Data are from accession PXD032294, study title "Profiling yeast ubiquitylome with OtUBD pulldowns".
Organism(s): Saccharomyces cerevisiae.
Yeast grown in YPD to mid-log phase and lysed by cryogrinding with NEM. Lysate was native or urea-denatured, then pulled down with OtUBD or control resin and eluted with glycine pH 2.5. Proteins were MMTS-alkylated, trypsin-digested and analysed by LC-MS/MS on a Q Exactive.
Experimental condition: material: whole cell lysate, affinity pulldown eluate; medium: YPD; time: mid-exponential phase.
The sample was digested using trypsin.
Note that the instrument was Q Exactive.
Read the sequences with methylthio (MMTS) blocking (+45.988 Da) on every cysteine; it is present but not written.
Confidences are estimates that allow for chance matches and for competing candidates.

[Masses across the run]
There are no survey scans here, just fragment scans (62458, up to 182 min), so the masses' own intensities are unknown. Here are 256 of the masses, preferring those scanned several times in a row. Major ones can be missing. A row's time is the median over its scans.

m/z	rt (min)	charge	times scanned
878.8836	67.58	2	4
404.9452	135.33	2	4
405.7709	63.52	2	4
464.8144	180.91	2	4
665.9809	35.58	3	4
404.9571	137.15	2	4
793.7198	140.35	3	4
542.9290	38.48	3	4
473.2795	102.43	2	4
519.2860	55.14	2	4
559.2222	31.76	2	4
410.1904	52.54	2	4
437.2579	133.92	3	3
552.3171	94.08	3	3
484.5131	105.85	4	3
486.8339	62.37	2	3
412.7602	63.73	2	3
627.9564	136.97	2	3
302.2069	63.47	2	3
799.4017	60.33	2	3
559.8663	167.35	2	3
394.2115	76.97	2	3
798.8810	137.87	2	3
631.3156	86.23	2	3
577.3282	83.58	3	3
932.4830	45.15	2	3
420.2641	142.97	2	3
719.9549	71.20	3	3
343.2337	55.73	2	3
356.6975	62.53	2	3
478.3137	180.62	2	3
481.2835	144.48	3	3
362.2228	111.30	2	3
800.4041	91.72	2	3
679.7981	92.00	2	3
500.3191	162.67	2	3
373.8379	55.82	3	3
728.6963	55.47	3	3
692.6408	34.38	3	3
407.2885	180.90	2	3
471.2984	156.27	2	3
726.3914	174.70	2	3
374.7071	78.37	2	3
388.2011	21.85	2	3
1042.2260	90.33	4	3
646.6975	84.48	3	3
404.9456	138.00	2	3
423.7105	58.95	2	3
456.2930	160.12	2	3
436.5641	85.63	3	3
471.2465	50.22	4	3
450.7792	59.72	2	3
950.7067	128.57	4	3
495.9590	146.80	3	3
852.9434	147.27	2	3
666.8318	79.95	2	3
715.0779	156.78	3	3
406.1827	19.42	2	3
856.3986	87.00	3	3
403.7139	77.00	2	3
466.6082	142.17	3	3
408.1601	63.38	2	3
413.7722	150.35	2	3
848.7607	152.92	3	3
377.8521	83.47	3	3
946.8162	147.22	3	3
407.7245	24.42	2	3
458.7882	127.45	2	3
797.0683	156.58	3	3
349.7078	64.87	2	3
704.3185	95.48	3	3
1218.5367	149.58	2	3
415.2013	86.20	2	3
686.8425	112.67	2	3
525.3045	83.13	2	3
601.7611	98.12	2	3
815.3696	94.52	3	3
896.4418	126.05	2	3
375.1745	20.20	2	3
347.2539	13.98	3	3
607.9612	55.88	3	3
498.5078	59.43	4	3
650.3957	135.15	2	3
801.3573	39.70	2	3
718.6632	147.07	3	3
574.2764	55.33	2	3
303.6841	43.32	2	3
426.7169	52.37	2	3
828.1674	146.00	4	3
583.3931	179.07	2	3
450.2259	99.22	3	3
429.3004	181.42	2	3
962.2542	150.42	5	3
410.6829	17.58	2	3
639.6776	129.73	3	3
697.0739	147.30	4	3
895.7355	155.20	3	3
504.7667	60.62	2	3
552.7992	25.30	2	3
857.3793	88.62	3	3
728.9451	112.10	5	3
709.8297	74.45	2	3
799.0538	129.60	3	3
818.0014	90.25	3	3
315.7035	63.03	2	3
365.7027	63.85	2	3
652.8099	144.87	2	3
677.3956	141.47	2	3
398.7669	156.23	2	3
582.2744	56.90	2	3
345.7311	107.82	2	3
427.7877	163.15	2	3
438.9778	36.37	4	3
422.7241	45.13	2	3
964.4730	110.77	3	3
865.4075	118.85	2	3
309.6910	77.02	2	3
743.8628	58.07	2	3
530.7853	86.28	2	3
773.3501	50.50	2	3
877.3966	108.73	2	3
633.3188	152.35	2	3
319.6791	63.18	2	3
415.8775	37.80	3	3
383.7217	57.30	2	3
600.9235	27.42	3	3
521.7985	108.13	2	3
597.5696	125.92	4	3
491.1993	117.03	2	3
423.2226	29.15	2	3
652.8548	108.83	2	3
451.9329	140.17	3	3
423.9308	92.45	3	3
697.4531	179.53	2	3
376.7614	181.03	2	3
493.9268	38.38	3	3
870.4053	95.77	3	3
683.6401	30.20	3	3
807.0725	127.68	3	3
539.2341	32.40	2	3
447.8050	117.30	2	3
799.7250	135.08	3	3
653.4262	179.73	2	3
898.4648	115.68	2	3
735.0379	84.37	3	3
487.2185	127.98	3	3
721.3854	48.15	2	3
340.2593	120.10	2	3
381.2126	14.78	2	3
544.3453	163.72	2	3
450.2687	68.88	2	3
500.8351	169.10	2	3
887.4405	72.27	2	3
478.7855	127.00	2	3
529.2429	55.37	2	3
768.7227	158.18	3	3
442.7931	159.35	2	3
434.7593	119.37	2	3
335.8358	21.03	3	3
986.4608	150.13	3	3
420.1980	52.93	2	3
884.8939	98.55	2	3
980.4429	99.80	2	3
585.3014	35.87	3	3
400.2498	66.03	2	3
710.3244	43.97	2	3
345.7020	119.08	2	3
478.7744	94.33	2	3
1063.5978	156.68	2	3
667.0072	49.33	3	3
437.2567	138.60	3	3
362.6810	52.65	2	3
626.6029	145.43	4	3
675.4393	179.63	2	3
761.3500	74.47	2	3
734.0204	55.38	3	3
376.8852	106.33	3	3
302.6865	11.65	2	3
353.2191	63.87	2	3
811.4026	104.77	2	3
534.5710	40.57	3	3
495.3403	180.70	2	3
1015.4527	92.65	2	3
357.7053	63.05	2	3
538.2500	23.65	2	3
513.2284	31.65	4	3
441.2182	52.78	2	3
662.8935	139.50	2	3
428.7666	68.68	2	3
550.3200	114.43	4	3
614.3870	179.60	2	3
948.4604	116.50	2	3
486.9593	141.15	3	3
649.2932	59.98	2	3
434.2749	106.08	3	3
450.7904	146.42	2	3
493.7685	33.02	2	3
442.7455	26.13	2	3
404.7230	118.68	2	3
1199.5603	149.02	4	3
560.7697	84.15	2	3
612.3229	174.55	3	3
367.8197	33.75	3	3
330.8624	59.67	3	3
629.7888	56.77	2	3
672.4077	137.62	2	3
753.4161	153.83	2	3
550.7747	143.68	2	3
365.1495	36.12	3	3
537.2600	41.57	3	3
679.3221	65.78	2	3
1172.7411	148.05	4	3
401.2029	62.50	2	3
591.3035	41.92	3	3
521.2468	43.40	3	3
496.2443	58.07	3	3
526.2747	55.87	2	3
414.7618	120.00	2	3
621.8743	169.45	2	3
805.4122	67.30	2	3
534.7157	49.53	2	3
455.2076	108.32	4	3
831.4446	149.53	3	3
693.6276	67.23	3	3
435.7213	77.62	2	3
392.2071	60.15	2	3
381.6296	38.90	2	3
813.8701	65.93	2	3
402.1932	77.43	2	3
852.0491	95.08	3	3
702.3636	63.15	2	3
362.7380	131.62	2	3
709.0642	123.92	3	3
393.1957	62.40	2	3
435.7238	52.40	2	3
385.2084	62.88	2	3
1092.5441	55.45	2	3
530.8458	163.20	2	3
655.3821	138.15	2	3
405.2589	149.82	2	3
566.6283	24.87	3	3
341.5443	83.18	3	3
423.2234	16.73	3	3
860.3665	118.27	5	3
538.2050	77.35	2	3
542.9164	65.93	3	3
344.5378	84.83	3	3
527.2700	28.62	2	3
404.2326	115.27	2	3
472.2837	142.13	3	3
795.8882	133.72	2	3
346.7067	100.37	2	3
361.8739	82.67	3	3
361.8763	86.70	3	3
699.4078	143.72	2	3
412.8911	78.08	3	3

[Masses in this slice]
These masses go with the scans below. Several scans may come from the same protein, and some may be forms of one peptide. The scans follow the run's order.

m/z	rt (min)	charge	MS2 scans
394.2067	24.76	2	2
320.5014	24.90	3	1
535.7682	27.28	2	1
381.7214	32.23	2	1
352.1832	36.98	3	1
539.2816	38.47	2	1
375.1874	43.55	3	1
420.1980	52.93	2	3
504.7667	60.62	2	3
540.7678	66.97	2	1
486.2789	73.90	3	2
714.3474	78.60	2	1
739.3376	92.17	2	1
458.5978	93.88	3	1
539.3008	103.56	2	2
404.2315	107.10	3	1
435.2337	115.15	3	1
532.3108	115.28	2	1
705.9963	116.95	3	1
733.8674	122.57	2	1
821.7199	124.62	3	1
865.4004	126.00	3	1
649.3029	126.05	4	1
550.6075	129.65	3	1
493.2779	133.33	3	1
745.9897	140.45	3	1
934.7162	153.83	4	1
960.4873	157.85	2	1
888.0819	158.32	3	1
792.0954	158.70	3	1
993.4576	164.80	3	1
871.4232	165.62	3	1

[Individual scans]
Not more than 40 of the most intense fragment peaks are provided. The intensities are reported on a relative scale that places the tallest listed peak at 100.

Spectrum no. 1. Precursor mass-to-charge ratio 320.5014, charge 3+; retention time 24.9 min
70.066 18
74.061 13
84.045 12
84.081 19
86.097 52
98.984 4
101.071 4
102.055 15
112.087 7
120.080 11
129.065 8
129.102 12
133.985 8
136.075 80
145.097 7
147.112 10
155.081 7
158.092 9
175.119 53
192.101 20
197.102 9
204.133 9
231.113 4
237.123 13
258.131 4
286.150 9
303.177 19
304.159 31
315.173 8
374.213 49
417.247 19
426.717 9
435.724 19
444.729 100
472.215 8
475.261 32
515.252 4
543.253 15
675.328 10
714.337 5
Rank 1: AGREELER 99%
Protein: Cytochrome b-c1 complex subunit 8, mitochondrial (QCR8, P08525)
Assigned peaks:
70.066 18 none
74.061 13 none
84.045 12 E-H2O immonium
84.081 19 none
86.097 52 L/I immonium
98.984 4 none
101.071 4 a2
102.055 15 E immonium
112.087 7 R-NH3 immonium
120.080 11 none
129.065 8 b2
129.102 12 none
133.985 8 none
136.075 80 none
145.097 7 none
147.112 10 none
155.081 7 none
158.092 9 y1-NH3
175.119 53 y1
192.101 20 none
197.102 9 none
204.133 9 none
231.113 4 none
237.123 13 none
258.131 4 none
286.150 9 y2-H2O
303.177 19 none
304.159 31 y2
315.173 8 none
374.213 49 none
417.247 19 y3
426.717 9 none
435.724 19 y7-H2O^2+
444.729 100 y7^2+
472.215 8 GREE internal
475.261 32 none
515.252 4 a5
543.253 15 b5
675.328 10 y5
714.337 5 none

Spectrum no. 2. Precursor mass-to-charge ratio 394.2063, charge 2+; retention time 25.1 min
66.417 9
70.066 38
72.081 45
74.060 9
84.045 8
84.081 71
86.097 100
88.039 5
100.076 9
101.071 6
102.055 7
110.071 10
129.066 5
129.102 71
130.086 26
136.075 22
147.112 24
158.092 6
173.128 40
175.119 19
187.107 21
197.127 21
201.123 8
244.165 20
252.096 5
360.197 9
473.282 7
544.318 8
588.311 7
Rank 1: QDALANR 75%; alternatively something unlisted 25%
Protein: Uncharacterized protein YGR130C (YGR130C, P53278), if the peptide is right
Assigned peaks:
66.417 9 none
70.066 38 none
72.081 45 none
74.060 9 none
84.045 8 Q-NH3 immonium
84.081 71 none
86.097 100 L/I immonium
88.039 5 D immonium
100.076 9 none
101.071 6 a1
102.055 7 none
110.071 10 none
129.066 5 none
129.102 71 none
130.086 26 none
136.075 22 none
147.112 24 none
158.092 6 y1-NH3
173.128 40 none
175.119 19 y1
187.107 21 none
197.127 21 none
201.123 8 none
244.165 20 none
252.096 5 none
360.197 9 y3
473.282 7 y4
544.318 8 y5
588.311 7 none

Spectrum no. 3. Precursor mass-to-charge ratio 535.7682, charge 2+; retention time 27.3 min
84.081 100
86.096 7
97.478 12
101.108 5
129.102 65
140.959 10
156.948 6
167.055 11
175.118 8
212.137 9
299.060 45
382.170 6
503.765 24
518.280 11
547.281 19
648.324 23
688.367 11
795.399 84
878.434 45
Rank 1: KM(+15.99)FTSTSPR 99%
Protein: Dicarboxylic amino acid permease (DIP5, P53388)
Assigned peaks:
84.081 100 K-NH3 immonium
86.096 7 none
97.478 12 none
101.108 5 a1
129.102 65 none
140.959 10 none
156.948 6 none
167.055 11 none
175.118 8 y1
212.137 9 b2-CH4SO
299.060 45 none
382.170 6 none
503.765 24 none
518.280 11 none
547.281 19 y5
648.324 23 y6
688.367 11 none
795.399 84 y7
878.434 45 y8-CH4SO

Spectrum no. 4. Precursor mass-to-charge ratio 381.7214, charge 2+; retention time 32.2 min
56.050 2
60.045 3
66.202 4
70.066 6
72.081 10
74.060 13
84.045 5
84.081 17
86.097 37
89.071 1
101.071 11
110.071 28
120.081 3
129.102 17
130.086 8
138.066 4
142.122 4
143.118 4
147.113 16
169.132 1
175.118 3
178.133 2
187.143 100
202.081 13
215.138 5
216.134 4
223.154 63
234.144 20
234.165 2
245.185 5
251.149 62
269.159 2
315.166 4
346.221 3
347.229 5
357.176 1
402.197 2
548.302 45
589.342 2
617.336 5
Rank 1: TISNLSK 90%
Protein: Aldehyde reductase YPR1 (YPR1, Q12458)
Assigned peaks:
56.050 2 none
60.045 3 S immonium
66.202 4 none
70.066 6 none
72.081 10 none
74.060 13 a1
84.045 5 none
84.081 17 K-NH3 immonium
86.097 37 L/I immonium
89.071 1 none
101.071 11 none
110.071 28 none
120.081 3 none
129.102 17 y1-H2O
130.086 8 y1-NH3
138.066 4 none
142.122 4 none
143.118 4 none
147.113 16 y1
169.132 1 none
175.118 3 none
178.133 2 none
187.143 100 a2
202.081 13 SN internal
215.138 5 b2
216.134 4 y2-H2O
223.154 63 none
234.144 20 y2
234.165 2 none
245.185 5 none
251.149 62 none
269.159 2 none
315.166 4 ISN internal
346.221 3 none
347.229 5 y3
357.176 1 none
402.197 2 SNLS internal
548.302 45 y5
589.342 2 none
617.336 5 none

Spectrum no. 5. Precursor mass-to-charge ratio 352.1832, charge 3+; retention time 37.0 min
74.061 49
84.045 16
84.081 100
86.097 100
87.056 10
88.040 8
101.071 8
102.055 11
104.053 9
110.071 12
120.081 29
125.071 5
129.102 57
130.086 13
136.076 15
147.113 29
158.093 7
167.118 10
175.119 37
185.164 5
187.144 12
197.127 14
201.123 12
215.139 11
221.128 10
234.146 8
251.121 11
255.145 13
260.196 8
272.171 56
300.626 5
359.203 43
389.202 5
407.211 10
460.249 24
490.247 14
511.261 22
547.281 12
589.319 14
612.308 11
Rank 1: KMFTSTSPR 99%
Protein: Dicarboxylic amino acid permease (DIP5, P53388)
Assigned peaks:
74.061 49 T immonium
84.045 16 none
84.081 100 K-NH3 immonium
86.097 100 none
87.056 10 none
88.040 8 none
101.071 8 none
102.055 11 none
104.053 9 M immonium
110.071 12 none
120.081 29 F immonium
125.071 5 none
129.102 57 none
130.086 13 none
136.076 15 none
147.113 29 none
158.093 7 y1-NH3
167.118 10 none
175.119 37 y1
185.164 5 none
187.144 12 none
197.127 14 none
201.123 12 none
215.139 11 none
221.128 10 none
234.146 8 none
251.121 11 none
255.145 13 y2-NH3
260.196 8 none
272.171 56 y2
300.626 5 none
359.203 43 y3
389.202 5 b3-H2O
407.211 10 b3
460.249 24 y4
490.247 14 b4-H2O
511.261 22 none
547.281 12 y5
589.319 14 none
612.308 11 none

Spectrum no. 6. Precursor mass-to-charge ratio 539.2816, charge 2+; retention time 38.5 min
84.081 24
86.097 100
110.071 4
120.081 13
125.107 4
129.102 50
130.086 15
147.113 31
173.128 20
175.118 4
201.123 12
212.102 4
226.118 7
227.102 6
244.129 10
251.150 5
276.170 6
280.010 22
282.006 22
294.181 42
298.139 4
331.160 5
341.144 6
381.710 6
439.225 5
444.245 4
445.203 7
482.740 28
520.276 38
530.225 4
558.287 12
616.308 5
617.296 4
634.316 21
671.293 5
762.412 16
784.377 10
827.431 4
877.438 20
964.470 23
Rank 1: LSDKNPEFK 99%
Protein: High-affinity nicotinic acid transporter (TNA1, P53322)
Assigned peaks:
84.081 24 K-NH3 immonium
86.097 100 L/I immonium
110.071 4 none
120.081 13 F immonium
125.107 4 none
129.102 50 y1-H2O
130.086 15 y1-NH3
147.113 31 y1
173.128 20 a2
175.118 4 none
201.123 12 b2
212.102 4 NP internal
226.118 7 none
227.102 6 PE internal
244.129 10 DK internal
251.150 5 none
276.170 6 y2-H2O
280.010 22 none
282.006 22 none
294.181 42 y2
298.139 4 b3-H2O
331.160 5 SDK internal
341.144 6 NPE internal
381.710 6 y6^2+
439.225 5 y7^2+
444.245 4 b4
445.203 7 SDKN internal
482.740 28 y8^2+
520.276 38 y4
530.225 4 none
558.287 12 b5
616.308 5 y5-H2O
617.296 4 y5-NH3
634.316 21 y5
671.293 5 none
762.412 16 y6
784.377 10 b7
827.431 4 none
877.438 20 y7
964.470 23 y8

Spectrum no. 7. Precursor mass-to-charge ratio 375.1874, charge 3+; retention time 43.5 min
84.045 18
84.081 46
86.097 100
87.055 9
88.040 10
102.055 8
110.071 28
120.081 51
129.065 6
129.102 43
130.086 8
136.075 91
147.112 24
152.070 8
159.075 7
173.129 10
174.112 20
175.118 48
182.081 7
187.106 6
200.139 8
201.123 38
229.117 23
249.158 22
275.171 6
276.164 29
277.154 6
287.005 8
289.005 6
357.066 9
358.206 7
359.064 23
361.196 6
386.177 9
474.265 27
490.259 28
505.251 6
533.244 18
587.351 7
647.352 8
Rank 1: NRDFTDVTR 99%
Protein: PMA1 stabilization in the Golgi protein 1 (PSG1, P36081)
Assigned peaks:
84.045 18 none
84.081 46 none
86.097 100 none
87.055 9 a1
88.040 10 D immonium
102.055 8 none
110.071 28 none
120.081 51 F immonium
129.065 6 none
129.102 43 none
130.086 8 none
136.075 91 none
147.112 24 none
152.070 8 none
159.075 7 none
173.129 10 none
174.112 20 none
175.118 48 y1
182.081 7 none
187.106 6 none
200.139 8 none
201.123 38 none
229.117 23 none
249.158 22 none
275.171 6 none
276.164 29 y2
277.154 6 none
287.005 8 none
289.005 6 none
357.066 9 none
358.206 7 y3-NH3
359.064 23 none
361.196 6 none
386.177 9 b3
474.265 27 none
490.259 28 y4
505.251 6 y8^2+
533.244 18 b4
587.351 7 none
647.352 8 none

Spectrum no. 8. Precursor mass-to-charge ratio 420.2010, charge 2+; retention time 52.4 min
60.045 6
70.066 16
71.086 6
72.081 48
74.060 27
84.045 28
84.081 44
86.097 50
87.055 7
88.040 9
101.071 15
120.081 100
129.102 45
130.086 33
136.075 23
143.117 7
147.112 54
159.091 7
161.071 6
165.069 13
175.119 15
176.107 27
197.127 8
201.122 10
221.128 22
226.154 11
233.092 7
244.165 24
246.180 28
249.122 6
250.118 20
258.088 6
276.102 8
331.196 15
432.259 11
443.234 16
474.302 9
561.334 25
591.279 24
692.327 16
Rank 1: FTMESPK 99%
Protein: High-affinity nicotinic acid transporter (TNA1, P53322)
Assigned peaks:
60.045 6 S immonium
70.066 16 P immonium
71.086 6 none
72.081 48 none
74.060 27 T immonium
84.045 28 E-H2O immonium
84.081 44 K-NH3 immonium
86.097 50 none
87.055 7 none
88.040 9 none
101.071 15 none
120.081 100 F immonium
129.102 45 y1-H2O
130.086 33 y1-NH3
136.075 23 none
143.117 7 none
147.112 54 y1
159.091 7 none
161.071 6 none
165.069 13 none
175.119 15 none
176.107 27 none
197.127 8 none
201.122 10 none
221.128 22 a2
226.154 11 y2-H2O
233.092 7 none
244.165 24 y2
246.180 28 none
249.122 6 b2
250.118 20 none
258.088 6 none
276.102 8 none
331.196 15 y3
432.259 11 none
443.234 16 none
474.302 9 none
561.334 25 none
591.279 24 y5
692.327 16 y6

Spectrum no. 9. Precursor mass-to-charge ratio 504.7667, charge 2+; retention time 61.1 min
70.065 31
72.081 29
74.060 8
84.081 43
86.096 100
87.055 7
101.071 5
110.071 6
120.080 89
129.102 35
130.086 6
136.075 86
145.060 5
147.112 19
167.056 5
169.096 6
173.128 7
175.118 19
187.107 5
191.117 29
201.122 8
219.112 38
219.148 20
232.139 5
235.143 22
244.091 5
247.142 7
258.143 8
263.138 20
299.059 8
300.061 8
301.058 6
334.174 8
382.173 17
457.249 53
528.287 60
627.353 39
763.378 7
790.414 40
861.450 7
Rank 1: FAYVAPGQR 99%
Protein: Dicarboxylic amino acid permease (DIP5, P53388)
Assigned peaks:
70.065 31 P immonium
72.081 29 V immonium
74.060 8 none
84.081 43 none
86.096 100 none
87.055 7 none
101.071 5 Q immonium
110.071 6 none
120.080 89 F immonium
129.102 35 none
130.086 6 none
136.075 86 Y immonium
145.060 5 none
147.112 19 none
167.056 5 none
169.096 6 AP internal
173.128 7 none
175.118 19 y1
187.107 5 none
191.117 29 a2
201.122 8 none
219.112 38 b2
219.148 20 none
232.139 5 none
235.143 22 YV-CO internal
244.091 5 none
247.142 7 none
258.143 8 none
263.138 20 YV internal
299.059 8 none
300.061 8 none
301.058 6 none
334.174 8 AYV internal
382.173 17 b3
457.249 53 y4
528.287 60 y5
627.353 39 y6
763.378 7 none
790.414 40 y7
861.450 7 y8

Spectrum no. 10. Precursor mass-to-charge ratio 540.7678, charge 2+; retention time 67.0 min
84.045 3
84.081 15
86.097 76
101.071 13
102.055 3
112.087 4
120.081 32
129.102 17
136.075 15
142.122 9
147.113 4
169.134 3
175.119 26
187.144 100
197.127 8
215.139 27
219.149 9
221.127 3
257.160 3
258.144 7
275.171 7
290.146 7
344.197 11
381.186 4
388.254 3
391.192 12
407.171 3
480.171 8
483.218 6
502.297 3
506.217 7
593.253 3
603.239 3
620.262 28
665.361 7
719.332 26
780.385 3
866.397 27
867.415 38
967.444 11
Rank 1: LTFVNDTDR 99%
Protein: Cargo-transport protein YPP1 (YPP1, P46951)
Assigned peaks:
84.045 3 none
84.081 15 none
86.097 76 L/I immonium
101.071 13 none
102.055 3 none
112.087 4 R-NH3 immonium
120.081 32 F immonium
129.102 17 none
136.075 15 none
142.122 9 none
147.113 4 none
169.134 3 none
175.119 26 y1
187.144 100 a2
197.127 8 b2-H2O
215.139 27 b2
219.149 9 none
221.127 3 none
257.160 3 none
258.144 7 none
275.171 7 none
290.146 7 y2
344.197 11 b3-H2O
381.186 4 none
388.254 3 none
391.192 12 y3
407.171 3 none
480.171 8 none
483.218 6 none
502.297 3 none
506.217 7 y4
593.253 3 none
603.239 3 y5-NH3
620.262 28 y5
665.361 7 none
719.332 26 y6
780.385 3 none
866.397 27 y7
867.415 38 none
967.444 11 y8

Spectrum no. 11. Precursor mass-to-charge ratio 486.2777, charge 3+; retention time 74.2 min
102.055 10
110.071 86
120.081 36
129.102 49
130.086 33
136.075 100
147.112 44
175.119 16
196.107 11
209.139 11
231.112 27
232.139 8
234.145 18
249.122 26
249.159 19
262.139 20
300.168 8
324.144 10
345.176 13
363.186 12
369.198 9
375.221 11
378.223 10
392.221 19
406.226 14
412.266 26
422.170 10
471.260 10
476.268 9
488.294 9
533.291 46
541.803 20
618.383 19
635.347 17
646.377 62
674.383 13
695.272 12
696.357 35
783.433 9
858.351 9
Rank 1: RLAAPHHWLLDK 99%
Protein: Small ribosomal subunit protein eS4B (RPS4B, P0CX36)
Assigned peaks:
102.055 10 none
110.071 86 H immonium
120.081 36 none
129.102 49 y1-H2O
130.086 33 y1-NH3
136.075 100 none
147.112 44 y1
175.119 16 none
196.107 11 none
209.139 11 none
231.112 27 none
232.139 8 none
234.145 18 none
249.122 26 none
249.159 19 none
262.139 20 y2
300.168 8 WL internal
324.144 10 HW internal
345.176 13 none
363.186 12 none
369.198 9 none
375.221 11 y3
378.223 10 none
392.221 19 b7^2+
406.226 14 y6^2+
412.266 26 b4
422.170 10 none
471.260 10 none
476.268 9 none
488.294 9 none
533.291 46 b9-NH3^2+
541.803 20 b9^2+
618.383 19 a6
635.347 17 none
646.377 62 b6
674.383 13 y5
695.272 12 none
696.357 35 none
783.433 9 b7
858.351 9 none

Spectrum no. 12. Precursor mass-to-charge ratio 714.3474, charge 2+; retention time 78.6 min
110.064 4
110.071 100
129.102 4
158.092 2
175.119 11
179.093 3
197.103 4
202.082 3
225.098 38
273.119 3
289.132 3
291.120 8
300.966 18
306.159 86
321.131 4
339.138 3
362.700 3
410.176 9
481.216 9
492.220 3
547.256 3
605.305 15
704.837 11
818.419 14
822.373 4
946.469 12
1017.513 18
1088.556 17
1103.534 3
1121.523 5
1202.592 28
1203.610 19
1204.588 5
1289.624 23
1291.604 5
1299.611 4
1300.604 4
Rank 1: no reliable match

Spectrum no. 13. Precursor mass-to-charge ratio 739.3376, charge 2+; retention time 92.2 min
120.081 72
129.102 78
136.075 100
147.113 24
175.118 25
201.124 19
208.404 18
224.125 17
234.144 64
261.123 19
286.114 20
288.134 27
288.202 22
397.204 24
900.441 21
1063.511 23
Rank 1: NGNEYNEFLYSK 85%; alternatively something unlisted 15%
Protein: Cytochrome b-c1 complex subunit 8, mitochondrial (QCR8, P08525)
Assigned peaks:
120.081 72 F immonium
129.102 78 y1-H2O
136.075 100 Y immonium
147.113 24 y1
175.118 25 none
201.124 19 none
208.404 18 none
224.125 17 none
234.144 64 y2
261.123 19 none
286.114 20 b3
288.134 27 none
288.202 22 none
397.204 24 y3
900.441 21 y7
1063.511 23 y8

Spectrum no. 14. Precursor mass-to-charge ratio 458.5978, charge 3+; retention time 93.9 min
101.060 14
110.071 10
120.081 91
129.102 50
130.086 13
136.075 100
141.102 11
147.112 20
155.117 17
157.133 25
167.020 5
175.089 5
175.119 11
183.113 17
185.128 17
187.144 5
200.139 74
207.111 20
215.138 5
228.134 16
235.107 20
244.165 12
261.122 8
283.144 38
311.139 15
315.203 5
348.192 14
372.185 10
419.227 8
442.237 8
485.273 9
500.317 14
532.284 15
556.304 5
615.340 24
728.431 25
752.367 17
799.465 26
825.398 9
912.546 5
Rank 1: NLYALAIDGKAPK 99%
Protein: Dicarboxylic amino acid permease (DIP5, P53388)
Assigned peaks:
101.060 14 none
110.071 10 none
120.081 91 none
129.102 50 y1-H2O
130.086 13 y1-NH3
136.075 100 Y immonium
141.102 11 none
147.112 20 y1
155.117 17 none
157.133 25 AL-CO internal
167.020 5 none
175.089 5 none
175.119 11 none
183.113 17 none
185.128 17 AL internal
187.144 5 none
200.139 74 a2
207.111 20 YA-CO internal
215.138 5 none
228.134 16 b2
235.107 20 YA internal
244.165 12 y2
261.122 8 none
283.144 38 none
311.139 15 none
315.203 5 y3
348.192 14 LYA internal
372.185 10 DGKA internal
419.227 8 YALA internal
442.237 8 none
485.273 9 none
500.317 14 y5
532.284 15 none
556.304 5 none
615.340 24 y6
728.431 25 y7
752.367 17 none
799.465 26 y8
825.398 9 none
912.546 5 y9

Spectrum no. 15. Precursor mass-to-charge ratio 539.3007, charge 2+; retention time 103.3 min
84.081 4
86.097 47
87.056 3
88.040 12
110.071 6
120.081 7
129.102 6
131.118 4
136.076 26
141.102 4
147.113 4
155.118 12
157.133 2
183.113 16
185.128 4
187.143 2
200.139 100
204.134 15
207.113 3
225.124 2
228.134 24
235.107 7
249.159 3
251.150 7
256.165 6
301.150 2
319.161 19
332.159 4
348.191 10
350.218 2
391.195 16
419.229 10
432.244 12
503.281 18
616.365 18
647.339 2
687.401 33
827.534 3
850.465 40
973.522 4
Relative to scan 14, this peptide measures about 296.18 Da lighter. The peaks in common include scan 14's b2 and y1. Shifted by that mass: that scan's y5 to 204.134 (y2 here), y6 to 319.161 (y3 here), y7 to 432.244 (y4 here), y8 to 503.281 (y5 here), y9 to 616.365 (y6 here).
Rank 1: NLYALAIDGK 99%
Protein: Dicarboxylic amino acid permease (DIP5, P53388)
Assigned peaks:
84.081 4 K-NH3 immonium
86.097 47 L/I immonium
87.056 3 a1
88.040 12 D immonium
110.071 6 none
120.081 7 none
129.102 6 y1-H2O
131.118 4 none
136.076 26 Y immonium
141.102 4 none
147.113 4 y1
155.118 12 none
157.133 2 AL-CO internal
183.113 16 none
185.128 4 AL internal
187.143 2 none
200.139 100 a2
204.134 15 y2
207.113 3 YA-CO internal
225.124 2 none
228.134 24 b2
235.107 7 YA internal
249.159 3 none
251.150 7 none
256.165 6 ALA internal
301.150 2 y3-H2O
319.161 19 y3
332.159 4 none
348.191 10 LYA internal
350.218 2 none
391.195 16 b3
419.229 10 YALA internal
432.244 12 y4
503.281 18 y5
616.365 18 y6
647.339 2 none
687.401 33 y7
827.534 3 none
850.465 40 y8
973.522 4 none

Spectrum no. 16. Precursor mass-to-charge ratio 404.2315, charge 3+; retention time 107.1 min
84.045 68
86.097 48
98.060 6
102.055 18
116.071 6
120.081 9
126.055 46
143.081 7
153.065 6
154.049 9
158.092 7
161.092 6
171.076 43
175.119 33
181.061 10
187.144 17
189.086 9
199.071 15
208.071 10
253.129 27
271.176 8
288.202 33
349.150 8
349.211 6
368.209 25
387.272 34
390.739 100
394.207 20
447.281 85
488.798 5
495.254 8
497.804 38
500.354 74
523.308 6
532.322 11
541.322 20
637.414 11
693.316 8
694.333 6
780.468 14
Rank 1: unknown

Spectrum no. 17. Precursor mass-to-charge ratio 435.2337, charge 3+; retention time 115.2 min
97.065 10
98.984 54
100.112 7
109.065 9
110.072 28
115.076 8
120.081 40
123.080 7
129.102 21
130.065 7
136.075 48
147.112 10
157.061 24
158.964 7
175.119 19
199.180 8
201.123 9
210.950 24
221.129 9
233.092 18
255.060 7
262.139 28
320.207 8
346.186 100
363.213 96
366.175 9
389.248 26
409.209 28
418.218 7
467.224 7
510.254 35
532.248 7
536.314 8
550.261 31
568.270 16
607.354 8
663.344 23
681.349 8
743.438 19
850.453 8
Rank 1: DLHTTLLTFDK 99%
Protein: Exocyst complex component SEC10 (SEC10, Q06245)
Assigned peaks:
97.065 10 none
98.984 54 none
100.112 7 none
109.065 9 none
110.072 28 H immonium
115.076 8 none
120.081 40 F immonium
123.080 7 none
129.102 21 y1-H2O
130.065 7 none
136.075 48 none
147.112 10 y1
157.061 24 none
158.964 7 none
175.119 19 none
199.180 8 none
201.123 9 a2
210.950 24 none
221.129 9 none
233.092 18 none
255.060 7 none
262.139 28 y2
320.207 8 none
346.186 100 none
363.213 96 none
366.175 9 b3
389.248 26 none
409.209 28 y3
418.218 7 none
467.224 7 b4
510.254 35 y4
532.248 7 none
536.314 8 none
550.261 31 b5-H2O
568.270 16 b5
607.354 8 none
663.344 23 b6-H2O
681.349 8 b6
743.438 19 none
850.453 8 none

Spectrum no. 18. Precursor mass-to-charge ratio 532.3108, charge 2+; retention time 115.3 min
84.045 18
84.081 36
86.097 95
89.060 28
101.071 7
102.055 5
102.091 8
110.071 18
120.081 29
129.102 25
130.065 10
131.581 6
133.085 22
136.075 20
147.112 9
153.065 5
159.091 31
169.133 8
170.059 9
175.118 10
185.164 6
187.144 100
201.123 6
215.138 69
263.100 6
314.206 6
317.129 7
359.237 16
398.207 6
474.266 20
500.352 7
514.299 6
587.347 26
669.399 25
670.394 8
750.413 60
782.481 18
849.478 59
Rank 1: TLVYLDIAR 99%
Protein: Peroxisomal membrane protein PEX25 (PEX25, Q02969)
Assigned peaks:
84.045 18 none
84.081 36 none
86.097 95 L/I immonium
89.060 28 none
101.071 7 none
102.055 5 none
102.091 8 none
110.071 18 none
120.081 29 none
129.102 25 none
130.065 10 none
131.581 6 none
133.085 22 none
136.075 20 Y immonium
147.112 9 none
153.065 5 none
159.091 31 none
169.133 8 none
170.059 9 none
175.118 10 y1
185.164 6 none
187.144 100 a2
201.123 6 none
215.138 69 b2
263.100 6 none
314.206 6 b3
317.129 7 none
359.237 16 y3
398.207 6 none
474.266 20 y4
500.352 7 none
514.299 6 none
587.347 26 y5
669.399 25 none
670.394 8 none
750.413 60 y6
782.481 18 none
849.478 59 y7

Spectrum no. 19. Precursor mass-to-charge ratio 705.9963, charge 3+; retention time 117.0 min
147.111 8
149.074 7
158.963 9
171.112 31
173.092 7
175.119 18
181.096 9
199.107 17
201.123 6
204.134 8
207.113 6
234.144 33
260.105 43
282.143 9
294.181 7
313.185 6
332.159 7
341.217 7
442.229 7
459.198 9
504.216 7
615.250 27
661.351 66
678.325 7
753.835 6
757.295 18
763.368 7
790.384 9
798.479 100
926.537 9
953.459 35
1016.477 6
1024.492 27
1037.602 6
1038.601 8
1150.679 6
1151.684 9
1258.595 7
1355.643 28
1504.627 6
Rank 1: GLPTTAACPSFAYEPSKDSK 99%
Protein: Urea amidolyase (DUR1,2, P32528)
Assigned peaks:
147.111 8 y1
149.074 7 none
158.963 9 none
171.112 31 b2
173.092 7 none
175.119 18 none
181.096 9 none
199.107 17 none
201.123 6 none
204.134 8 none
207.113 6 none
234.144 33 y2
260.105 43 none
282.143 9 none
294.181 7 none
313.185 6 PSK internal
332.159 7 PSF internal
341.217 7 none
442.229 7 EPSK internal
459.198 9 none
504.216 7 none
615.250 27 none
661.351 66 y6
678.325 7 y12^2+
753.835 6 none
757.295 18 none
763.368 7 none
790.384 9 y7
798.479 100 none
926.537 9 none
953.459 35 y8
1016.477 6 none
1024.492 27 y9
1037.602 6 none
1038.601 8 none
1150.679 6 none
1151.684 9 none
1258.595 7 y11
1355.643 28 y12
1504.627 6 y13

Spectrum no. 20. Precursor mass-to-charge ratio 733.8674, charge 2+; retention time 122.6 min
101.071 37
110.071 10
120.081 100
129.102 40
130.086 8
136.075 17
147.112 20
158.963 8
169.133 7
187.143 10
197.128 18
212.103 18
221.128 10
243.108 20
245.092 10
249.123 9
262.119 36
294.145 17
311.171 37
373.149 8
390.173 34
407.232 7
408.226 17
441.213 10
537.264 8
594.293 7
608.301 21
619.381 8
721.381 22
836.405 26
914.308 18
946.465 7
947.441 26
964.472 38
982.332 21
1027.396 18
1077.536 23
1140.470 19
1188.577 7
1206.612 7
Rank 1: FNQIQDLAENFK 99%
Protein: Cargo-transport protein YPP1 (YPP1, P46951)
Assigned peaks:
101.071 37 Q immonium
110.071 10 none
120.081 100 F immonium
129.102 40 y1-H2O
130.086 8 y1-NH3
136.075 17 none
147.112 20 y1
158.963 8 none
169.133 7 none
187.143 10 none
197.128 18 none
212.103 18 none
221.128 10 none
243.108 20 NQ internal
245.092 10 b2-NH3
249.123 9 none
262.119 36 b2
294.145 17 none
311.171 37 none
373.149 8 b3-NH3
390.173 34 b3
407.232 7 none
408.226 17 y3
441.213 10 none
537.264 8 y4
594.293 7 none
608.301 21 y5
619.381 8 none
721.381 22 y6
836.405 26 y7
914.308 18 none
946.465 7 y8-H2O
947.441 26 y8-NH3
964.472 38 y8
982.332 21 none
1027.396 18 none
1077.536 23 y9
1140.470 19 none
1188.577 7 y10-NH3
1206.612 7 none

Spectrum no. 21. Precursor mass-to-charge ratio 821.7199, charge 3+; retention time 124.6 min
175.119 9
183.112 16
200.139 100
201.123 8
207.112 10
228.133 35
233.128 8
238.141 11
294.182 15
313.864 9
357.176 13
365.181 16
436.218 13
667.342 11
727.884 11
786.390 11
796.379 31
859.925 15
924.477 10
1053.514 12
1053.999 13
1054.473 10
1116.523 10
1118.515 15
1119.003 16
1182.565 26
Rank 1: NLEDSWFFNKEEKEYISER 99%
Protein: High-affinity nicotinic acid transporter (TNA1, P53322)
Assigned peaks:
175.119 9 y1
183.112 16 IS-H2O internal
200.139 100 a2
201.123 8 IS internal
207.112 10 none
228.133 35 b2
233.128 8 none
238.141 11 none
294.182 15 none
313.864 9 none
357.176 13 b3
365.181 16 none
436.218 13 none
667.342 11 y5
727.884 11 none
786.390 11 y12^2+
796.379 31 y6
859.925 15 y13^2+
924.477 10 y7
1053.514 12 y8
1053.999 13 y16^2+
1054.473 10 none
1116.523 10 none
1118.515 15 y17^2+
1119.003 16 none
1182.565 26 y9

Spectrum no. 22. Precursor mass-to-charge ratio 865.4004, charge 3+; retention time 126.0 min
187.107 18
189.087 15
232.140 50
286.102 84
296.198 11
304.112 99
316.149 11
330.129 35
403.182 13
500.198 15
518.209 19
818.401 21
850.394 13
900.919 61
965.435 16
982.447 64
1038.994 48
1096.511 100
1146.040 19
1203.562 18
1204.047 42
Rank 1: STDVDLYTFKEIYDREEEEGR 90%
Protein: Dicarboxylic amino acid permease (DIP5, P53388)
Assigned peaks:
187.107 18 none
189.087 15 b2
232.140 50 y2
286.102 84 b3-H2O
296.198 11 none
304.112 99 b3
316.149 11 TDV internal
330.129 35 DVD internal
403.182 13 b4
500.198 15 b5-H2O
518.209 19 b5
818.401 21 none
850.394 13 y13^2+
900.919 61 y14^2+
965.435 16 none
982.447 64 y15^2+
1038.994 48 y16^2+
1096.511 100 y17^2+
1146.040 19 y18^2+
1203.562 18 y19^2+
1204.047 42 none

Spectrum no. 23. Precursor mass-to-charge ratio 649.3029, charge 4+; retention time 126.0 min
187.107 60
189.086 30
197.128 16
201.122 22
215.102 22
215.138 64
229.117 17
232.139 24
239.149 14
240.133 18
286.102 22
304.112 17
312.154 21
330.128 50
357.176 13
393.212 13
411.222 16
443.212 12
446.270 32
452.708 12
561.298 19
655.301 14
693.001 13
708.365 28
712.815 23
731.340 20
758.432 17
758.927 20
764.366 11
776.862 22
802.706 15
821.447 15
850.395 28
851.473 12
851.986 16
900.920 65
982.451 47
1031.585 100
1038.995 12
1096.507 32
The same neutral mass as scan 22, at another charge and at about the same time. Recurring here: scan 22's b2, b3, y2, y13^2+, y14^2+, y15^2+, y16^2+ and y17^2+.
Rank 1: STDVDLYTFKEIYDREEEEGR 99%
Protein: Dicarboxylic amino acid permease (DIP5, P53388)
Assigned peaks:
187.107 60 none
189.086 30 b2
197.128 16 none
201.122 22 none
215.102 22 none
215.138 64 none
229.117 17 none
232.139 24 y2
239.149 14 none
240.133 18 none
286.102 22 b3-H2O
304.112 17 b3
312.154 21 none
330.128 50 DVD internal
357.176 13 none
393.212 13 none
411.222 16 none
443.212 12 DVDL internal
446.270 32 none
452.708 12 y7^2+
561.298 19 none
655.301 14 y15^3+
693.001 13 y16^3+
708.365 28 none
712.815 23 y11^2+
731.340 20 y17^3+
758.432 17 none
758.927 20 none
764.366 11 y18^3+
776.862 22 y12^2+
802.706 15 y19^3+
821.447 15 none
850.395 28 y13^2+
851.473 12 none
851.986 16 none
900.920 65 y14^2+
982.451 47 y15^2+
1031.585 100 none
1038.995 12 y16^2+
1096.507 32 y17^2+

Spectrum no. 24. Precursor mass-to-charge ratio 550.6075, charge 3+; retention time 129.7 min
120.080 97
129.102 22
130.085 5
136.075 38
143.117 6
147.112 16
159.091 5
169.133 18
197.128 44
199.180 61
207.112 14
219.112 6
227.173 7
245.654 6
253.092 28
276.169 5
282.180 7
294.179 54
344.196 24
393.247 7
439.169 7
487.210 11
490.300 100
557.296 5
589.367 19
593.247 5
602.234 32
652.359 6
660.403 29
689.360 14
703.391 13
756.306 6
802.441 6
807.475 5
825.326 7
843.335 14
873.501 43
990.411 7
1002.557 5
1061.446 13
Rank 1: YWHDPGSFAVPVFK 99%
Protein: S-methylmethionine permease 1 (MMP1, Q12372)
Assigned peaks:
120.080 97 F immonium
129.102 22 y1-H2O
130.085 5 y1-NH3
136.075 38 Y immonium
143.117 6 none
147.112 16 y1
159.091 5 W immonium
169.133 18 none
197.128 44 y3^2+
199.180 61 none
207.112 14 none
219.112 6 FA internal
227.173 7 none
245.654 6 y4^2+
253.092 28 HD internal
276.169 5 y2-H2O
282.180 7 none
294.179 54 y2
344.196 24 PVF internal
393.247 7 y3
439.169 7 WHD internal
487.210 11 b3
490.300 100 y4
557.296 5 none
589.367 19 y5
593.247 5 none
602.234 32 b4
652.359 6 none
660.403 29 y6
689.360 14 none
703.391 13 none
756.306 6 b6
802.441 6 none
807.475 5 y7
825.326 7 b7-H2O
843.335 14 b7
873.501 43 none
990.411 7 b8
1002.557 5 none
1061.446 13 b9

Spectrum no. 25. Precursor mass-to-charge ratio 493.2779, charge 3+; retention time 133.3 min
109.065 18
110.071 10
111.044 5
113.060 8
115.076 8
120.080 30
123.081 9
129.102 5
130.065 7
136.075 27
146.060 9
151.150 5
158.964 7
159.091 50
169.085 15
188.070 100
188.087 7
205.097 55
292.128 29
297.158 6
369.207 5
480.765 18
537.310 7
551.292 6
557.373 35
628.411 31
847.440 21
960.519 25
Rank 1: KHGVEPAQLIISW 99%
Protein: Aldehyde reductase YPR1 (YPR1, Q12458)
Assigned peaks:
109.065 18 none
110.071 10 H immonium
111.044 5 none
113.060 8 none
115.076 8 none
120.080 30 none
123.081 9 none
129.102 5 none
130.065 7 none
136.075 27 none
146.060 9 none
151.150 5 none
158.964 7 none
159.091 50 W immonium
169.085 15 none
188.070 100 none
188.087 7 none
205.097 55 y1
292.128 29 y2
297.158 6 none
369.207 5 none
480.765 18 b9^2+
537.310 7 b10^2+
551.292 6 b5
557.373 35 none
628.411 31 none
847.440 21 b8
960.519 25 b9

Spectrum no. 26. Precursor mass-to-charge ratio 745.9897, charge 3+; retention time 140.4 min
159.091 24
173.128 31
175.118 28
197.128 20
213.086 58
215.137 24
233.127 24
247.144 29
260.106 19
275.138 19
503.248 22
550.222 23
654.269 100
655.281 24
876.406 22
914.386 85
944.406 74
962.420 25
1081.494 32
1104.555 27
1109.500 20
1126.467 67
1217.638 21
Rank 1: DRDYPVESFPDPYPCFNK isolated at M+1 90%
Protein: Regulator of V-ATPase in vacuolar membrane protein 1 (RAV1, P47104)
Assigned peaks:
159.091 24 none
173.128 31 none
175.118 28 none
197.128 20 PV internal
213.086 58 PD internal
215.137 24 none
233.127 24 none
247.144 29 none
260.106 19 none
275.138 19 none
503.248 22 none
550.222 23 b4
654.269 100 y5
655.281 24 y16^3+
876.406 22 none
914.386 85 y7
944.406 74 b8-H2O
962.420 25 b8
1081.494 32 a9
1104.555 27 none
1109.500 20 b9
1126.467 67 y9
1217.638 21 none

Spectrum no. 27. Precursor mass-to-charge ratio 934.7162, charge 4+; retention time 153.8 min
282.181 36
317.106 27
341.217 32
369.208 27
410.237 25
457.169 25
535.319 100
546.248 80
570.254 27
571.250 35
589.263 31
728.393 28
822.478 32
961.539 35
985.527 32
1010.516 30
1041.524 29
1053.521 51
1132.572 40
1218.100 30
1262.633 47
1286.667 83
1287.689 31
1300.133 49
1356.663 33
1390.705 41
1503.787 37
Rank 1: NDSPAIQEGLLYSELSEEEKIQWDLANQPYKK 90%
Protein: S-methylmethionine permease 1 (MMP1, Q12372)
Assigned peaks:
282.181 36 PAI internal
317.106 27 b3
341.217 32 none
369.208 27 SPAI internal
410.237 25 PAIQ internal
457.169 25 none
535.319 100 y4
546.248 80 none
570.254 27 none
571.250 35 none
589.263 31 none
728.393 28 none
822.478 32 none
961.539 35 y8
985.527 32 none
1010.516 30 none
1041.524 29 none
1053.521 51 y17^2+
1132.572 40 none
1218.100 30 y20^2+
1262.633 47 y10
1286.667 83 none
1287.689 31 none
1300.133 49 none
1356.663 33 none
1390.705 41 y11
1503.787 37 y12

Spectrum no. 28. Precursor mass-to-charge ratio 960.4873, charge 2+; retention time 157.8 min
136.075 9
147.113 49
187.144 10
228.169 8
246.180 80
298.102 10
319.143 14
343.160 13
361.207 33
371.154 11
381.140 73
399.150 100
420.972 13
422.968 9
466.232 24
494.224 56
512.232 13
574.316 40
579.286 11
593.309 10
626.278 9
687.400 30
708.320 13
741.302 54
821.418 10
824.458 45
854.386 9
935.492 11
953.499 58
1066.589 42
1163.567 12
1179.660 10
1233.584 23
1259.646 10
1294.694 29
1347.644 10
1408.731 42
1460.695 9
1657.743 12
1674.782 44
Rank 1: (-17.03)-QDATLNDLIEHINVDVK 99%
Protein: Ubiquitin thioesterase OTU1 (OTU1, P43558)
Assigned peaks:
136.075 9 none
147.113 49 y1
187.144 10 none
228.169 8 y2-H2O
246.180 80 y2
298.102 10 b3
319.143 14 none
343.160 13 LND internal
361.207 33 y3
371.154 11 a4
381.140 73 b4-H2O
399.150 100 b4
420.972 13 none
422.968 9 none
466.232 24 none
494.224 56 b5-H2O
512.232 13 b5
574.316 40 y5
579.286 11 none
593.309 10 none
626.278 9 b6
687.400 30 y6
708.320 13 none
741.302 54 b7
821.418 10 none
824.458 45 y7
854.386 9 b8
935.492 11 y8-H2O
953.499 58 y8
1066.589 42 y9
1163.567 12 none
1179.660 10 y10
1233.584 23 none
1259.646 10 none
1294.694 29 y11
1347.644 10 none
1408.731 42 y12
1460.695 9 b13
1657.743 12 none
1674.782 44 b15

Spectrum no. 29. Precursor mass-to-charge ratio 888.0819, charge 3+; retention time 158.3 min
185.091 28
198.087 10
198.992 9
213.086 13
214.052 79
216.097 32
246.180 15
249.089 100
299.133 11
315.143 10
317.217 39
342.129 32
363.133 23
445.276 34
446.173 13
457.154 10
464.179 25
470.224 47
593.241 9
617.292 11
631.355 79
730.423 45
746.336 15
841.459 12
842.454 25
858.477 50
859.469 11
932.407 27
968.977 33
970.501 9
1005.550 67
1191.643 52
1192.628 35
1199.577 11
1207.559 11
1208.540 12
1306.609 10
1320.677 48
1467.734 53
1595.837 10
Rank 1: TM(+15.99)NTFDPDEKFEWFQVWQAVK 99%
Protein: High-affinity nicotinic acid transporter (TNA1, P53322)
Assigned peaks:
185.091 28 b2-CH4SO
198.087 10 NT-H2O internal
198.992 9 none
213.086 13 DP internal
214.052 79 none
216.097 32 NT internal
246.180 15 y2
249.089 100 b2
299.133 11 b3-CH4SO
315.143 10 WQ internal
317.217 39 y3
342.129 32 PDE internal
363.133 23 b3
445.276 34 y4
446.173 13 b4-H2O
457.154 10 DPDE internal
464.179 25 b4
470.224 47 PDEK internal
593.241 9 b5-H2O
617.292 11 PDEKF internal
631.355 79 y5
730.423 45 y6
746.336 15 PDEKFE internal
841.459 12 y7-NH3
842.454 25 none
858.477 50 y7
859.469 11 none
932.407 27 none
968.977 33 y15^2+
970.501 9 none
1005.550 67 y8
1191.643 52 none
1192.628 35 none
1199.577 11 none
1207.559 11 none
1208.540 12 none
1306.609 10 none
1320.677 48 y10
1467.734 53 y11
1595.837 10 y12

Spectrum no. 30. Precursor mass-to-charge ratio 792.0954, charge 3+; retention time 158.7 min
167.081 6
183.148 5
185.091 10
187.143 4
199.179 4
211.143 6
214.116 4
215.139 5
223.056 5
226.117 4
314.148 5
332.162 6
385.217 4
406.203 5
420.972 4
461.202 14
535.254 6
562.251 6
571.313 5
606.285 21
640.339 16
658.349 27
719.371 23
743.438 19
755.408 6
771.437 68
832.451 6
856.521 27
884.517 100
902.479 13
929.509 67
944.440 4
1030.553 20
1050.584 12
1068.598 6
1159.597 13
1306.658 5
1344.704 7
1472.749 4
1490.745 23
Rank 1: RLDSVSILPSFETPILAQMEK 99%
Protein: Urea amidolyase (DUR1,2, P32528)
Assigned peaks:
167.081 6 PS-H2O internal
183.148 5 LP-CO internal
185.091 10 PS internal
187.143 4 none
199.179 4 none
211.143 6 LP internal
214.116 4 none
215.139 5 none
223.056 5 none
226.117 4 none
314.148 5 none
332.162 6 none
385.217 4 b3
406.203 5 none
420.972 4 none
461.202 14 PSFE internal
535.254 6 y4
562.251 6 PSFET internal
571.313 5 b5
606.285 21 y5
640.339 16 b6-H2O
658.349 27 b6
719.371 23 y6
743.438 19 a7
755.408 6 none
771.437 68 b7
832.451 6 y7
856.521 27 a8
884.517 100 b8
902.479 13 y16^2+
929.509 67 y8
944.440 4 none
1030.553 20 y9
1050.584 12 b10-H2O
1068.598 6 b10
1159.597 13 y10
1306.658 5 y11
1344.704 7 b12
1472.749 4 y13-H2O
1490.745 23 y13

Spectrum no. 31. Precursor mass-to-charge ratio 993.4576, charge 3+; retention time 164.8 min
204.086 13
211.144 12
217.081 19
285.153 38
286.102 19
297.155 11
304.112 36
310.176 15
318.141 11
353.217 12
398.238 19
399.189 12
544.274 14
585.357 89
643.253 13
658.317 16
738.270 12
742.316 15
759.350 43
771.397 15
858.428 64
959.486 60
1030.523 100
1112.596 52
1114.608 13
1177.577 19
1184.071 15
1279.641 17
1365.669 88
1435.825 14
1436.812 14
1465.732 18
Rank 1: TDSIENVFDYDNTVSTFATSLNSFYK 90%
Protein: Cargo-transport protein YPP1 (YPP1, P46951)
Assigned peaks:
204.086 13 none
211.144 12 none
217.081 19 b2
285.153 38 none
286.102 19 b3-H2O
297.155 11 none
304.112 36 b3
310.176 15 y2
318.141 11 none
353.217 12 none
398.238 19 none
399.189 12 b4-H2O
544.274 14 y4
585.357 89 none
643.253 13 b6-NH3
658.317 16 y5
738.270 12 none
742.316 15 b7-NH3
759.350 43 b7
771.397 15 y6
858.428 64 y7
959.486 60 y8
1030.523 100 y9
1112.596 52 none
1114.608 13 none
1177.577 19 y10
1184.071 15 none
1279.641 17 none
1365.669 88 y12
1435.825 14 none
1436.812 14 none
1465.732 18 none

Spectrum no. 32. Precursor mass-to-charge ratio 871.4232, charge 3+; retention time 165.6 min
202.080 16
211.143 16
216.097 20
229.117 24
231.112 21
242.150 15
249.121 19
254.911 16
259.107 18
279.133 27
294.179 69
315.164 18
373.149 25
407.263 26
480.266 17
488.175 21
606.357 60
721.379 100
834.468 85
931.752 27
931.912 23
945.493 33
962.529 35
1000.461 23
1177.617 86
Rank 1: EFNDWTTNLSNLSQQLDAQIFK 90%
Protein: Uncharacterized protein YGR130C (YGR130C, P53278)
Assigned peaks:
202.080 16 SN internal
211.143 16 none
216.097 20 TN internal
229.117 24 LD internal
231.112 21 none
242.150 15 QL internal
249.121 19 a2
254.911 16 none
259.107 18 b2-H2O
279.133 27 none
294.179 69 y2
315.164 18 NLS internal
373.149 25 b3-H2O
407.263 26 y3
480.266 17 none
488.175 21 b4-H2O
606.357 60 y5
721.379 100 y6
834.468 85 y7
931.752 27 none
931.912 23 none
945.493 33 y8-NH3
962.529 35 y8
1000.461 23 none
1177.617 86 y10

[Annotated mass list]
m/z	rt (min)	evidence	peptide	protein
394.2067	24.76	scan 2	QDALANR (uncertain)	YGR130C, if the peptide is right
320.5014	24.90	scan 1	AGREELER	QCR8
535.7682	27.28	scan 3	KM(+15.99)FTSTSPR	DIP5
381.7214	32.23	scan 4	TISNLSK	YPR1
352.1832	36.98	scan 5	KMFTSTSPR	DIP5
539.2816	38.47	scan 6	LSDKNPEFK	TNA1
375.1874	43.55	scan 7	NRDFTDVTR	PSG1
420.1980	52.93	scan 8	FTMESPK	TNA1
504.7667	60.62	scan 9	FAYVAPGQR	DIP5
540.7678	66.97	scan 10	LTFVNDTDR	YPP1
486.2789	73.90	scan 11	RLAAPHHWLLDK	RPS4B
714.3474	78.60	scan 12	unknown	-
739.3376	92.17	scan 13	NGNEYNEFLYSK	QCR8
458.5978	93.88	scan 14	NLYALAIDGKAPK	DIP5
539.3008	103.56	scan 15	NLYALAIDGK	DIP5
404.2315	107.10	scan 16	unknown	-
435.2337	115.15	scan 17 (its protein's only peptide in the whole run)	DLHTTLLTFDK	SEC10 (rests on one peptide)
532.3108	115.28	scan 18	TLVYLDIAR	PEX25
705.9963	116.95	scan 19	GLPTTAACPSFAYEPSKDSK	DUR1,2
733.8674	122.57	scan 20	FNQIQDLAENFK	YPP1
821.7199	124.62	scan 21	NLEDSWFFNKEEKEYISER	TNA1
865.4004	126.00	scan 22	STDVDLYTFKEIYDREEEEGR	DIP5
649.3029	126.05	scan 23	STDVDLYTFKEIYDREEEEGR	DIP5
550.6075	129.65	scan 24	YWHDPGSFAVPVFK	MMP1
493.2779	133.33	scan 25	KHGVEPAQLIISW	YPR1
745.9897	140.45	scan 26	DRDYPVESFPDPYPCFNK isolated at M+1	RAV1
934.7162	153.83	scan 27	NDSPAIQEGLLYSELSEEEKIQWDLANQPYKK	MMP1
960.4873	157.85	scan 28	(-17.03)-QDATLNDLIEHINVDVK	OTU1
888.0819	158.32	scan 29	TM(+15.99)NTFDPDEKFEWFQVWQAVK	TNA1
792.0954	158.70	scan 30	RLDSVSILPSFETPILAQMEK	DUR1,2
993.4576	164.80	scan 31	TDSIENVFDYDNTVSTFATSLNSFYK	YPP1
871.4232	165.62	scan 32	EFNDWTTNLSNLSQQLDAQIFK	YGR130C

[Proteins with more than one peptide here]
- Scans 1 and 13: 2 peptides of Cytochrome b-c1 complex subunit 8, mitochondrial (QCR8, P08525). These scans cover residues 72-91 of its 94 residues.
- Scans 3, 5, 9, 14, 15, 22 and 23: 5 peptides of Dicarboxylic amino acid permease (DIP5, P53388). These scans cover residues 7-15, 403-415, 491-499 and 559-579 of its 608 residues.
- Scans 4 and 25: 2 peptides of Aldehyde reductase YPR1 (YPR1, Q12458). These scans cover residues 241-253 and 287-293 of its 312 residues.
- Scans 6, 8, 21 and 29: 4 peptides of High-affinity nicotinic acid transporter (TNA1, P53322). These scans cover residues 5-11, 274-292, 295-315 and 523-531 of its 534 residues.
- Scans 10, 20 and 31: 3 peptides of Cargo-transport protein YPP1 (YPP1, P46951). These scans cover residues 200-211, 378-403 and 742-750 of its 817 residues.
- Scans 19 and 30: 2 peptides of Urea amidolyase (DUR1,2, P32528). These scans cover residues 94-113 and 1408-1428 of its 1835 residues.
- Scans 24 and 27: 2 peptides of S-methylmethionine permease 1 (MMP1, Q12372). These scans cover residues 40-71 and 248-261 of its 583 residues.